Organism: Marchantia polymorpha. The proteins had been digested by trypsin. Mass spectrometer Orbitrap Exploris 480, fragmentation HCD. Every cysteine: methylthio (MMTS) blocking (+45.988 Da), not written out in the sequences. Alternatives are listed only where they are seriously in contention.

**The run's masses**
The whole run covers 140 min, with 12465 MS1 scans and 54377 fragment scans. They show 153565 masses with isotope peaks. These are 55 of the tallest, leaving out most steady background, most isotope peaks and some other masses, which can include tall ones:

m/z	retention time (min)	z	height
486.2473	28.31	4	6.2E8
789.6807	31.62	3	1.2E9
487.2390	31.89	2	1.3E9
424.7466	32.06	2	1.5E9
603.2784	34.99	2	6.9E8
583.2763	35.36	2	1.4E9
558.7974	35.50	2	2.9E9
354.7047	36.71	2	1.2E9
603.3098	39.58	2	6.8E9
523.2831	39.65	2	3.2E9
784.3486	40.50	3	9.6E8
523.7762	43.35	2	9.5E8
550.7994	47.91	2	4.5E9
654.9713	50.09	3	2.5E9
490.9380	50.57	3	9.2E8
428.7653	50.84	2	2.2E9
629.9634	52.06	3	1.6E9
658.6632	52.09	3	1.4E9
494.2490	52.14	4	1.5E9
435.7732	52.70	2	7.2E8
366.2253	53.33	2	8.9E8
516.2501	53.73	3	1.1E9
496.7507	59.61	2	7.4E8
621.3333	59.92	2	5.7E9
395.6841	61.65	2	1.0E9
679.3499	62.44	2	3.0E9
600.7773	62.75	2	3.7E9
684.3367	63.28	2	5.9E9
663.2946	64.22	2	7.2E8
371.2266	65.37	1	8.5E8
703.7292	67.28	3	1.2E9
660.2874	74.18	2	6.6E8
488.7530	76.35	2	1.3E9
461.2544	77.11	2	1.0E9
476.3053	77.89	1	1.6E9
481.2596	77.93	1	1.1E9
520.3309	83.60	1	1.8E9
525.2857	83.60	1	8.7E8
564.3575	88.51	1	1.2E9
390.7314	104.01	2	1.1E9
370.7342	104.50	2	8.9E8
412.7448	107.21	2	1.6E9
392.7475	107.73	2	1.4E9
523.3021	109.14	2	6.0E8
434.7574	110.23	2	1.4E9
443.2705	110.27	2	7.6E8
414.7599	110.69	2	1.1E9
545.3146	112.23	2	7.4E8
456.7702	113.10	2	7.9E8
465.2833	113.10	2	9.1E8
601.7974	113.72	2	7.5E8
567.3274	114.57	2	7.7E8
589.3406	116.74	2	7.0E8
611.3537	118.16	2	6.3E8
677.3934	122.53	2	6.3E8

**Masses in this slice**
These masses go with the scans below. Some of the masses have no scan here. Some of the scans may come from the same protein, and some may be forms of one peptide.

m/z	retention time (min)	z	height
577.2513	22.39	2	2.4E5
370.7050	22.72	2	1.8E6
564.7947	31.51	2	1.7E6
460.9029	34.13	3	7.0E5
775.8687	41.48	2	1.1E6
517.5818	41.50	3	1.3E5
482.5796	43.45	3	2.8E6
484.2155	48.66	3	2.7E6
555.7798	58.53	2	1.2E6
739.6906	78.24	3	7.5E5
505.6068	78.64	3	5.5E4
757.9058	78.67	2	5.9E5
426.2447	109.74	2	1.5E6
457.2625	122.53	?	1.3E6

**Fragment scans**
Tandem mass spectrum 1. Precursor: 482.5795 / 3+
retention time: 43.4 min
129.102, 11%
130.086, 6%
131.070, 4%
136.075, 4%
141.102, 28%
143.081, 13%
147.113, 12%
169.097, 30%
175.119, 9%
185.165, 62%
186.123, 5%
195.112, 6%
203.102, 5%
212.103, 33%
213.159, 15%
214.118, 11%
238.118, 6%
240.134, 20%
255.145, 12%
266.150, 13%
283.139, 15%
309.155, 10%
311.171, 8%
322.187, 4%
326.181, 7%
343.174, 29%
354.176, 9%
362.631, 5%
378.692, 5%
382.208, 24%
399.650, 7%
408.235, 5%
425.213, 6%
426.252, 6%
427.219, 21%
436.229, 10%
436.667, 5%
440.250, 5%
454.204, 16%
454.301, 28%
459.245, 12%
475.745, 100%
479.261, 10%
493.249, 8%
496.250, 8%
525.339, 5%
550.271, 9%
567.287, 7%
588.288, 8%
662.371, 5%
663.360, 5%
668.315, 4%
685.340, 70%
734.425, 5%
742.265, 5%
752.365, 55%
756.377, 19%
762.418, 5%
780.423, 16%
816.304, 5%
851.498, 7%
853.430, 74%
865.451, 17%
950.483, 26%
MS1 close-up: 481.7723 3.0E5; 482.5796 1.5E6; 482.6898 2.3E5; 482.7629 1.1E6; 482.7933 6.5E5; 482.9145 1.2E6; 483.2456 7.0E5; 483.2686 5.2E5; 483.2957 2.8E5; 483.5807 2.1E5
Leading candidate: GGPAAAAPPAPEHFR
Match confidence: firm
Protein: Zinc-ribbon domain-containing protein (Mp_1g20340, A0AAF6AS88)
Peaks accounted for: 141.102 [internal PA-CO] | 143.081 [internal AA] | 169.097 [internal PA] | 175.119 [y1] | 195.112 [internal PP] | 212.103 [b3] | 214.118 [internal AAA] | 240.134 [internal PAA] | 255.145 [a4] | 266.150 [internal APP] | 283.139 [b4] | 311.171 [internal PAAA] | 322.187 [y2] | 326.181 [a5] | 343.174 [y5²⁺] | 354.176 [b5] | 378.692 [y6²⁺] | 382.208 [internal PAAAA] | 425.213 [b6] | 427.219 [y7²⁺] | 459.245 [y3] | 475.745 [y8²⁺] | 479.261 [internal PAAAAP] | 496.250 [b7] | 588.288 [y4] | 668.315 [y5-NH3] | 685.340 [y5] | 756.377 [y6] | 853.430 [y7] | 950.483 [y8]

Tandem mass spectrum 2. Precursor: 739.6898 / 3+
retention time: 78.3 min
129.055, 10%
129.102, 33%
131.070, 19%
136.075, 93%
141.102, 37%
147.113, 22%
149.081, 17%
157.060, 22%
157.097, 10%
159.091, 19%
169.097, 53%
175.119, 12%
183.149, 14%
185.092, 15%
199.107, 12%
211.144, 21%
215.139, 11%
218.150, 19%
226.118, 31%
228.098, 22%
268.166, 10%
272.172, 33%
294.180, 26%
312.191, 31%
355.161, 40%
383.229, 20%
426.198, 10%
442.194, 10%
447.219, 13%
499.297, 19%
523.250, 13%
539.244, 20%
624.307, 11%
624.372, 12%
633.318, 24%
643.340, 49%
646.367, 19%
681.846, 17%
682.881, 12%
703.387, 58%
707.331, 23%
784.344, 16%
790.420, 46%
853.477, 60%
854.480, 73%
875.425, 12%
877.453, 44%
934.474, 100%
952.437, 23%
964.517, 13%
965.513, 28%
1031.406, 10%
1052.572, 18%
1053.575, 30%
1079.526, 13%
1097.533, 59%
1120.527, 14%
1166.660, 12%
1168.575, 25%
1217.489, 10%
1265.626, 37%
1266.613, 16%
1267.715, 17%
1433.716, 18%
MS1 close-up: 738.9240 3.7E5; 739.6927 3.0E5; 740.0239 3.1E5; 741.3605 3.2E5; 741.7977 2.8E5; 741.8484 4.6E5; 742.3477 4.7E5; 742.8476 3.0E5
Leading candidate: SSAPSPQEPAPAYGSSGFNLPR
Match confidence: firm
Protein: Zinc-ribbon domain-containing protein (Mp_1g20340, A0AAF6AS88)
Peaks accounted for: 136.075 [Y immonium] | 141.102 [internal AP-CO] | 157.060 [b2-H2O] | 157.097 [internal PS-CO] | 169.097 [internal AP] | 175.119 [y1] | 183.149 [internal LP-CO] | 185.092 [internal PS] | 211.144 [internal LP] | 226.118 [internal PQ] | 228.098 [b3-H2O] | 272.172 [y2] | 355.161 [internal PQE] | 426.198 [internal QEPA] | 442.194 [internal SPQE] | 499.297 [y4] | 523.250 [internal PQEPA] | 539.244 [internal PSPQE] | 624.307 [y12-H2O²⁺] | 633.318 [y12²⁺] | 646.367 [y5] | 703.387 [y6] | 784.344 [b8] | 790.420 [y7] | 877.453 [y8] | 934.474 [y9] | 952.437 [b10] | 1079.526 [y10-H2O] | 1097.533 [y10] | 1120.527 [b12] | 1168.575 [y11] | 1265.626 [y12] | 1433.716 [y14]

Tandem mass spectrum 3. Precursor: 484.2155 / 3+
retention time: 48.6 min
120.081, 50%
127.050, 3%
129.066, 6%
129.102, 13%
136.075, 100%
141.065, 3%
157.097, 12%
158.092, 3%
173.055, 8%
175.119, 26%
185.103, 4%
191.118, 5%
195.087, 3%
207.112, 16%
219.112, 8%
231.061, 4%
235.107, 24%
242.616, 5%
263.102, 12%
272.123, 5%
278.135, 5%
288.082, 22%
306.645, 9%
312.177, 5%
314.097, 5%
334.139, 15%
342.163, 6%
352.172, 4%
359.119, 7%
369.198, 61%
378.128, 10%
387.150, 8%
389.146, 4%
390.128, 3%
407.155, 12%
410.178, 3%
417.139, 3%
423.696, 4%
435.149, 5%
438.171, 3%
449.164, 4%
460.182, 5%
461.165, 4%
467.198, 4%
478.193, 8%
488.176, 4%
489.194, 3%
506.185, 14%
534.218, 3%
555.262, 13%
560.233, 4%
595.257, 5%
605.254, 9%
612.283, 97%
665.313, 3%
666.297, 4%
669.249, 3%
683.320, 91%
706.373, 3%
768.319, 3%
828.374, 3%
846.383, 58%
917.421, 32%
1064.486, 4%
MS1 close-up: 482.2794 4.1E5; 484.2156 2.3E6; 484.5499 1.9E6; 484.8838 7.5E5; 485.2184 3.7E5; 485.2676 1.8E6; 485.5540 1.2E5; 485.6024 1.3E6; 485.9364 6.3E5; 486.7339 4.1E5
Leading candidate: VGDDFAYAGADGHR
Match confidence: firm
Protein: Zinc-ribbon domain-containing protein (Mp_1g20340, A0AAF6AS88)
Peaks accounted for: 120.081 [F immonium] | 129.066 [internal AG] | 129.102 [a2] | 136.075 [Y immonium] | 157.097 [b2] | 158.092 [y1-NH3] | 173.055 [internal GD] | 175.119 [y1] | 185.103 [y3²⁺] | 191.118 [internal FA-CO] | 195.087 [internal GH] | 207.112 [internal AY-CO] | 219.112 [internal FA] | 231.061 [internal DD] | 235.107 [internal AY] | 242.616 [y4²⁺] | 263.102 [internal DF] | 272.123 [b3] | 278.135 [y5²⁺] | 288.082 [internal GDD] | 306.645 [y6²⁺] | 312.177 [y2] | 334.139 [internal DFA] | 342.163 [y7²⁺] | 352.172 [y3-NH3] | 369.198 [y3] | 378.128 [internal DDF] | 387.150 [b4] | 423.696 [y8²⁺] | 435.149 [internal GDDF] | 449.164 [internal DDFA] | 467.198 [y4-NH3] | 534.218 [b5] | 555.262 [y5] | 595.257 [y6-NH3] | 605.254 [b6] | 612.283 [y6] | 665.313 [y7-H2O] | 666.297 [y7-NH3] | 683.320 [y7] | 768.319 [b7] | 828.374 [y8-H2O] | 846.383 [y8] | 917.421 [y9] | 1064.486 [y10]

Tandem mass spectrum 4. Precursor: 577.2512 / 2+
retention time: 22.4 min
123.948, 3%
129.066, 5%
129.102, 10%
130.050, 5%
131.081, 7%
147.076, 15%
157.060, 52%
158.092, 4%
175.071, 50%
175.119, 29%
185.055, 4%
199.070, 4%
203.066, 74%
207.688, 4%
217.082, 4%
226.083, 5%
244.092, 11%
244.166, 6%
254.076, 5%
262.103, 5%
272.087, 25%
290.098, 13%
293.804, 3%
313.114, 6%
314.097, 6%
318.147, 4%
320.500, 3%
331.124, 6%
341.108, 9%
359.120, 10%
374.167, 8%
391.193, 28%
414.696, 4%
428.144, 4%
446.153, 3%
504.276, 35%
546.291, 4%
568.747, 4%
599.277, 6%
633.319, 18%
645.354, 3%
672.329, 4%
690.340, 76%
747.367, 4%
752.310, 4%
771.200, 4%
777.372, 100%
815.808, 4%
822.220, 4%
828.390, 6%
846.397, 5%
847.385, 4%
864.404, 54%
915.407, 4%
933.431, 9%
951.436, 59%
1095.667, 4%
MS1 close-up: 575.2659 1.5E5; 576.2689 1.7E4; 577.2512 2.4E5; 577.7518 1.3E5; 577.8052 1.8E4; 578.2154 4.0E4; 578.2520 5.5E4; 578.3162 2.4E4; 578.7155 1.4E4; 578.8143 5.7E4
Leading candidate: SDSSSGEISER
Match confidence: firm
Protein: Zinc-ribbon domain-containing protein (Mp_1g20340, A0AAF6AS88)
Peaks accounted for: 158.092 [y1-NH3] | 175.071 [a2] | 175.119 [y1] | 185.055 [b2-H2O] | 199.070 [internal SE-H2O] | 203.066 [b2] | 217.082 [internal SE] | 262.103 [a3] | 272.087 [b3-H2O] | 290.098 [b3] | 359.120 [b4-H2O] | 374.167 [y3-NH3] | 391.193 [y3] | 446.153 [b5-H2O] | 504.276 [y4] | 633.319 [y5] | 672.329 [y6-H2O] | 690.340 [y6] | 777.372 [y7] | 846.397 [y8-H2O] | 847.385 [y8-NH3] | 864.404 [y8] | 933.431 [y9-H2O] | 951.436 [y9]

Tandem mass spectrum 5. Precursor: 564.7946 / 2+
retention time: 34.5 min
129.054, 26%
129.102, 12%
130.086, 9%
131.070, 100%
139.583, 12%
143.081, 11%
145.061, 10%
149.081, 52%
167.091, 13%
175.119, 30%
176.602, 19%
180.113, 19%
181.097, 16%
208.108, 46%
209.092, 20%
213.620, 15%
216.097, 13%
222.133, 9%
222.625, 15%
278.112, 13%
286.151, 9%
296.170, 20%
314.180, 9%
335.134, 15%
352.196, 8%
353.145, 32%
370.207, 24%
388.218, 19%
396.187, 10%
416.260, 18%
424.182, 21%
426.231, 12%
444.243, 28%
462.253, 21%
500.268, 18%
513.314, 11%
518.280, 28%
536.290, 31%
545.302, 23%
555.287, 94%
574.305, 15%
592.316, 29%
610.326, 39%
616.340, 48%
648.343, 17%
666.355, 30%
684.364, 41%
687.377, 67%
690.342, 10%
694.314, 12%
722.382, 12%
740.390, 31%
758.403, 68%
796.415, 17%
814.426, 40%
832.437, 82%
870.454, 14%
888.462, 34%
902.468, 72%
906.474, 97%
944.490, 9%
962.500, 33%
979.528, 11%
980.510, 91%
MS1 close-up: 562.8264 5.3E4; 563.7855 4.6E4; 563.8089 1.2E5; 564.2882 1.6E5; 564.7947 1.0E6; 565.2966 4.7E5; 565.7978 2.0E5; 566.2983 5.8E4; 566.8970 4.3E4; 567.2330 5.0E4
Leading candidate: QPSGAAAELQR as its M+1 isotope
Match confidence: firm
Protein: Zinc-ribbon domain-containing protein (Mp_1g20340, A0AAF6AS88)
Peaks accounted for: 175.119 [y1] | 208.108 [b2-H2O] | 209.092 [b2-NH3] | 216.097 [internal SGA] | 286.151 [y2-NH3] | 353.145 [b4-NH3] | 416.260 [y3] | 424.182 [b5-NH3] | 500.268 [y10²⁺] | 545.302 [y4] | 555.287 [precursor-H2O²⁺] | 616.340 [y5] | 687.377 [y6] | 694.314 [b8-H2O] | 902.468 [y9]

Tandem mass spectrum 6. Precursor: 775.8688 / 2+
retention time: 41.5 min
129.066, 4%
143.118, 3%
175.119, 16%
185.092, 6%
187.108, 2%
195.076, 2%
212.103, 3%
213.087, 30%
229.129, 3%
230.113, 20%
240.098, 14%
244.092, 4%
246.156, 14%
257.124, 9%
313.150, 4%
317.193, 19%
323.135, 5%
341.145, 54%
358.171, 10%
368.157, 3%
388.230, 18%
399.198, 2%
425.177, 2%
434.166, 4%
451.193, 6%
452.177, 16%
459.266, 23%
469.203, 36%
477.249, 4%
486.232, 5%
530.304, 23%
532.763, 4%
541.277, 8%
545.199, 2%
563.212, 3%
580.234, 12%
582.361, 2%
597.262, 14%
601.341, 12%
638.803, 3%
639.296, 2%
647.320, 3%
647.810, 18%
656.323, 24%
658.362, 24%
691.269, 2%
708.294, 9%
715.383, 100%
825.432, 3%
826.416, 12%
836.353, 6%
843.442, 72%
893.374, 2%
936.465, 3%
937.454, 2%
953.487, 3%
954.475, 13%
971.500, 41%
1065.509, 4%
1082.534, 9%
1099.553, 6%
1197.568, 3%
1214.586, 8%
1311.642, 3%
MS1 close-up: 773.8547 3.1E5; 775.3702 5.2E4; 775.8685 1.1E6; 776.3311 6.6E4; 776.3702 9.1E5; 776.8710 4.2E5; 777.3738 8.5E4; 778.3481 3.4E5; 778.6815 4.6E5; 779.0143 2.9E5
Leading candidate: [-17.0265]-QQPDQQQGGAAAAAAR
Match confidence: firm
Protein: Zinc-ribbon domain-containing protein (Mp_1g20340, A0AAF6AS88)
Peaks accounted for: 129.066 [internal GA] | 175.119 [y1] | 185.092 [internal PD-CO] | 212.103 [a2] | 213.087 [internal PD] | 229.129 [y2-NH3] | 240.098 [b2] | 244.092 [internal DQ] | 246.156 [y2] | 257.124 [internal QQ] | 317.193 [y3] | 341.145 [internal QPD] | 388.230 [y4] | 434.166 [b4-H2O] | 452.177 [b4] | 459.266 [y5] | 469.203 [internal QPDQ] | 530.304 [y6] | 563.212 [b5-NH3] | 580.234 [b5] | 597.262 [internal PDQQQ] | 601.341 [y7] | 647.320 [y14-H2O²⁺] | 647.810 [y14-NH3²⁺] | 656.323 [y14²⁺] | 658.362 [y8] | 691.269 [b6-NH3] | 708.294 [b6] | 715.383 [y9] | 826.416 [y10-NH3] | 836.353 [b7] | 843.442 [y10] | 893.374 [b8] | 954.475 [y11-NH3] | 971.500 [y11] | 1082.534 [y12-NH3] | 1099.553 [y12] | 1197.568 [y13-NH3] | 1214.586 [y13] | 1311.642 [y14]

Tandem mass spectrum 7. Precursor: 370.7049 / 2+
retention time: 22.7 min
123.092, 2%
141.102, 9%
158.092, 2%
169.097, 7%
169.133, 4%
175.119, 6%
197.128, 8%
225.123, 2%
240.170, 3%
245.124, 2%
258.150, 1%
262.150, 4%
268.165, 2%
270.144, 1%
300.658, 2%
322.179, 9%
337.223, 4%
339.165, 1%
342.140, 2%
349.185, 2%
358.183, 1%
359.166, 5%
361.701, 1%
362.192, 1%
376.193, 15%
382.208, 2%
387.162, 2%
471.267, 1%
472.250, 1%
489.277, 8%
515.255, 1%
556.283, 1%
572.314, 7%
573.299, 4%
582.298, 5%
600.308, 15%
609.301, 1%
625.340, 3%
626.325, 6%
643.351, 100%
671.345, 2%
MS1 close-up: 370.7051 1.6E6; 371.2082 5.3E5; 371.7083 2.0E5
Leading candidate: PATQAPR
Match confidence: good
Protein: Zinc-ribbon domain-containing protein (Mp_1g20340, A0AAF6AS88)
Peaks accounted for: 141.102 [a2] | 158.092 [y1-NH3] | 169.097 [b2] | 175.119 [y1] | 270.144 [b3] | 322.179 [y6²⁺] | 361.701 [precursor-H2O²⁺] | 362.192 [precursor-NH3²⁺] | 471.267 [y4] | 572.314 [y5] | 625.340 [y6-H2O] | 626.325 [y6-NH3] | 643.351 [y6]

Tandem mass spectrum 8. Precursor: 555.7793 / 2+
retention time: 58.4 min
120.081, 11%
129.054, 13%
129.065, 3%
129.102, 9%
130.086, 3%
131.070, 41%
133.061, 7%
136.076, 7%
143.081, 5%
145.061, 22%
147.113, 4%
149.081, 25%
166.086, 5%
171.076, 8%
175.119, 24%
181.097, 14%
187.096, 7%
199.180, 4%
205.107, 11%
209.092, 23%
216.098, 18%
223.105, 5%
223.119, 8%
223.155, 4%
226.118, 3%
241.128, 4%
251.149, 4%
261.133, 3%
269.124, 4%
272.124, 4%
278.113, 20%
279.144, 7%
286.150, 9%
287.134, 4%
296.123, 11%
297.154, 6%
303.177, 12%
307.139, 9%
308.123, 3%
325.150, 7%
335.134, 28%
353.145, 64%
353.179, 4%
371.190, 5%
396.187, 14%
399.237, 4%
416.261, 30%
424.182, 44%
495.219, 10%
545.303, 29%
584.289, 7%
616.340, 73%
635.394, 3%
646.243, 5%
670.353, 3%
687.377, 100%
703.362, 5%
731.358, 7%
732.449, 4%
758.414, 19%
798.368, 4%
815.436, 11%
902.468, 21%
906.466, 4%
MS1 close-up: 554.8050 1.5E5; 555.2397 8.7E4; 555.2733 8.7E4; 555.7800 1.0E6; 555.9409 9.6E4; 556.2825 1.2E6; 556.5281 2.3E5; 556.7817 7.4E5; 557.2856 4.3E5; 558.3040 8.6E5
Leading candidate: [-17.0265]-QPSGAAAELQR
Match confidence: firm
Protein: Zinc-ribbon domain-containing protein (Mp_1g20340, A0AAF6AS88)
Peaks accounted for: 129.065 [internal GA] | 143.081 [internal AA] | 145.061 [internal SG] | 175.119 [y1] | 181.097 [a2] | 209.092 [b2] | 216.098 [internal SGA] | 272.124 [internal AAE] | 278.113 [b3-H2O] | 286.150 [y2-NH3] | 287.134 [internal SGAA] | 296.123 [b3] | 303.177 [y2] | 325.150 [a4] | 335.134 [b4-H2O] | 353.145 [b4] | 353.179 [internal ELQ-H2O] | 371.190 [internal ELQ] | 396.187 [a5] | 399.237 [y3-NH3] | 416.261 [y3] | 424.182 [b5] | 495.219 [b6] | 545.303 [y4] | 616.340 [y5] | 670.353 [y6-NH3] | 687.377 [y6] | 758.414 [y7] | 815.436 [y8] | 902.468 [y9]

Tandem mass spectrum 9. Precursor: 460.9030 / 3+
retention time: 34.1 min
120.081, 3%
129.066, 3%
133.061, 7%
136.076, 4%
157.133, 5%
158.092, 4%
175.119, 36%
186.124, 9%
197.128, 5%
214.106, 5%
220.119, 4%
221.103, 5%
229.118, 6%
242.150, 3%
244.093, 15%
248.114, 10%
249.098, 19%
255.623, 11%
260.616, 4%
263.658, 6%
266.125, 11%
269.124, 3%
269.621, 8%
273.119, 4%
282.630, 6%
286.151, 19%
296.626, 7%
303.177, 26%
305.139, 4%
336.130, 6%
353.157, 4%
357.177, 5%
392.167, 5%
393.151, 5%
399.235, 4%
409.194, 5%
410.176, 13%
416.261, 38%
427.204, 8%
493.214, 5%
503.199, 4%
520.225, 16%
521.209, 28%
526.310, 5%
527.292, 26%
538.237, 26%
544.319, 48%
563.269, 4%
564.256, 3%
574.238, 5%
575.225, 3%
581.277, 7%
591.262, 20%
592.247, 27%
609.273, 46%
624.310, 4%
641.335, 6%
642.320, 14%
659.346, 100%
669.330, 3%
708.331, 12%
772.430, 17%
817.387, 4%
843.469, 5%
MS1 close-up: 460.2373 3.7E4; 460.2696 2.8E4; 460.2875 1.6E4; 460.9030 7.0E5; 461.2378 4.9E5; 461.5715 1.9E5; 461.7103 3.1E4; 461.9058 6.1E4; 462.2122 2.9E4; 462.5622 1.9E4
Leading candidate: QHSGQALDQLQR
Match confidence: firm
Protein: Zinc-ribbon domain-containing protein (Mp_1g20340, A0AAF6AS88)
Peaks accounted for: 158.092 [y1-NH3] | 175.119 [y1] | 229.118 [internal LD] | 242.150 [internal QL] | 244.093 [internal DQ] | 248.114 [b2-H2O] | 249.098 [b2-NH3] | 260.616 [b5-H2O²⁺] | 266.125 [b2] | 269.621 [b5²⁺] | 273.119 [internal SGQ] | 286.151 [y2-NH3] | 296.626 [b6-NH3²⁺] | 303.177 [y2] | 305.139 [b6²⁺] | 336.130 [b3-NH3] | 353.157 [b3] | 357.177 [internal LDQ] | 392.167 [b4-H2O] | 393.151 [b4-NH3] | 399.235 [y3-NH3] | 410.176 [b4] | 416.261 [y3] | 520.225 [b5-H2O] | 521.209 [b5-NH3] | 526.310 [y4-H2O] | 527.292 [y4-NH3] | 538.237 [b5] | 544.319 [y4] | 581.277 [a6] | 591.262 [b6-H2O] | 592.247 [b6-NH3] | 609.273 [b6] | 641.335 [y5-H2O] | 642.320 [y5-NH3] | 659.346 [y5] | 772.430 [y6] | 843.469 [y7]

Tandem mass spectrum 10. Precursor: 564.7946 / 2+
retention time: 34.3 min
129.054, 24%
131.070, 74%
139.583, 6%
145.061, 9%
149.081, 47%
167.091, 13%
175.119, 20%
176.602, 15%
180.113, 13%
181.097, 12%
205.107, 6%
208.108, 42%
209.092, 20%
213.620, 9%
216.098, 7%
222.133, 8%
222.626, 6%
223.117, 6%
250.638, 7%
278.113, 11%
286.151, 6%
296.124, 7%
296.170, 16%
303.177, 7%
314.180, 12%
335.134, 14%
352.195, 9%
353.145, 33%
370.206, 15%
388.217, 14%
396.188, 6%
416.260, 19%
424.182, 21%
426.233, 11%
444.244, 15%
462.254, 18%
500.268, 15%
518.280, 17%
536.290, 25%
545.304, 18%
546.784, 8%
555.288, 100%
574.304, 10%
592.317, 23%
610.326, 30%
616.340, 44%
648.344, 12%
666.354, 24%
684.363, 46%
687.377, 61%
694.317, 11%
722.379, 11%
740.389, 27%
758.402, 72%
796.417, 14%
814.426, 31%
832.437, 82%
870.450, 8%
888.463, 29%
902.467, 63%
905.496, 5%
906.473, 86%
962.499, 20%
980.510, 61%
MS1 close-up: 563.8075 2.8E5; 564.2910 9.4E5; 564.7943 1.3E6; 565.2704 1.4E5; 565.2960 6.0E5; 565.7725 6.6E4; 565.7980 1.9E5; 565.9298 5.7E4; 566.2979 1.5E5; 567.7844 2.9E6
Leading candidate: QPSGAAAELQR as its M+1 isotope
Match confidence: firm
Protein: Zinc-ribbon domain-containing protein (Mp_1g20340, A0AAF6AS88)
Peaks accounted for: 175.119 [y1] | 208.108 [b2-H2O] | 209.092 [b2-NH3] | 216.098 [internal SGA] | 286.151 [y2-NH3] | 296.124 [b3-NH3] | 303.177 [y2] | 353.145 [b4-NH3] | 416.260 [y3] | 424.182 [b5-NH3] | 500.268 [y10²⁺] | 545.304 [y4] | 555.288 [precursor-H2O²⁺] | 616.340 [y5] | 687.377 [y6] | 694.317 [b8-H2O] | 902.467 [y9]

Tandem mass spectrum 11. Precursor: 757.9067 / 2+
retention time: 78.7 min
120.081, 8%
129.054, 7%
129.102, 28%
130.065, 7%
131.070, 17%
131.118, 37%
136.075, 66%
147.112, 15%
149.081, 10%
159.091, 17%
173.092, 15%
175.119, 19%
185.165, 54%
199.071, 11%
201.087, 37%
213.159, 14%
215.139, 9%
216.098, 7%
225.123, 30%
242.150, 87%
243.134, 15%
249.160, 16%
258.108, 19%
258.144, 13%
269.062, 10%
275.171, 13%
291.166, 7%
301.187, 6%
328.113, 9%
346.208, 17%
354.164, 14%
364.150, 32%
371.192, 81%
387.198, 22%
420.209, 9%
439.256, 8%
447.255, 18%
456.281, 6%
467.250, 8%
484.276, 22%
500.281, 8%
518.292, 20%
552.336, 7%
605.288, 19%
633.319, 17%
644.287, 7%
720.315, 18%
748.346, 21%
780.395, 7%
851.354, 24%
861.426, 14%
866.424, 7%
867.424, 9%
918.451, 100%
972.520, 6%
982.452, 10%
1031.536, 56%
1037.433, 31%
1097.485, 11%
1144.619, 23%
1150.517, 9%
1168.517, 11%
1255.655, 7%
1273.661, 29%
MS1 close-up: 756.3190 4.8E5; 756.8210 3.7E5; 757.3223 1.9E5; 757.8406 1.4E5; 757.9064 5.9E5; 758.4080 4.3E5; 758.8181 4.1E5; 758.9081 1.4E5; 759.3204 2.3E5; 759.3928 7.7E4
Leading candidate: LQELLGIDDATAQK
Match confidence: firm
Protein: Uncharacterized protein (AXG93_1712s1150, A0A176VYW6)
Peaks accounted for: 129.102 [y1-H2O] | 147.112 [y1] | 173.092 [internal AT] | 215.139 [internal EL-CO] | 225.123 [b2-NH3] | 242.150 [b2] | 243.134 [internal EL] | 258.108 [internal QE] | 258.144 [y2-NH3] | 275.171 [y2] | 346.208 [y3] | 354.164 [b3-NH3] | 371.192 [b3] | 447.255 [y4] | 456.281 [a4] | 467.250 [b4-NH3] | 484.276 [b4] | 500.281 [y5-H2O] | 518.292 [y5] | 633.319 [y6] | 748.346 [y7] | 861.426 [y8] | 918.451 [y9] | 1031.536 [y10] | 1144.619 [y11] | 1255.655 [y12-H2O] | 1273.661 [y12]

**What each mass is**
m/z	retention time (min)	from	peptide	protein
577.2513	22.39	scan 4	SDSSSGEISER	Zinc-ribbon domain-containing protein (A0AAF6AS88)
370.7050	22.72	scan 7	PATQAPR	Zinc-ribbon domain-containing protein (A0AAF6AS88)
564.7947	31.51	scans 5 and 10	QPSGAAAELQR as its M+1 isotope	Zinc-ribbon domain-containing protein (A0AAF6AS88)
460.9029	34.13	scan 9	QHSGQALDQLQR	Zinc-ribbon domain-containing protein (A0AAF6AS88)
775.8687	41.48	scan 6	[-17.0265]-QQPDQQQGGAAAAAAR	Zinc-ribbon domain-containing protein (A0AAF6AS88)
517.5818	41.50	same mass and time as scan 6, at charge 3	[-17.0265]-QQPDQQQGGAAAAAAR	Zinc-ribbon domain-containing protein (A0AAF6AS88)
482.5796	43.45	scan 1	GGPAAAAPPAPEHFR	Zinc-ribbon domain-containing protein (A0AAF6AS88)
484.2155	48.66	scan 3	VGDDFAYAGADGHR	Zinc-ribbon domain-containing protein (A0AAF6AS88)
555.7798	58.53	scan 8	[-17.0265]-QPSGAAAELQR	Zinc-ribbon domain-containing protein (A0AAF6AS88)
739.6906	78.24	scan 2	SSAPSPQEPAPAYGSSGFNLPR	Zinc-ribbon domain-containing protein (A0AAF6AS88)
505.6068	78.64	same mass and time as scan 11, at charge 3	LQELLGIDDATAQK	Uncharacterized protein (A0A176VYW6)
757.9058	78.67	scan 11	LQELLGIDDATAQK	Uncharacterized protein (A0A176VYW6)
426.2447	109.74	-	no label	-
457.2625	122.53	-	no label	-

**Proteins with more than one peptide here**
- Scans 1, 2, 3, 4, 5, 6, 7, 8, 9 and 10: 8 peptides of Zinc-ribbon domain-containing protein (Mp_1g20340, A0AAF6AS88). These scans cover residues 85-109, 127-141, 155-170, 223-244, 246-252, 296-306 and 319-330 of its 1201 residues.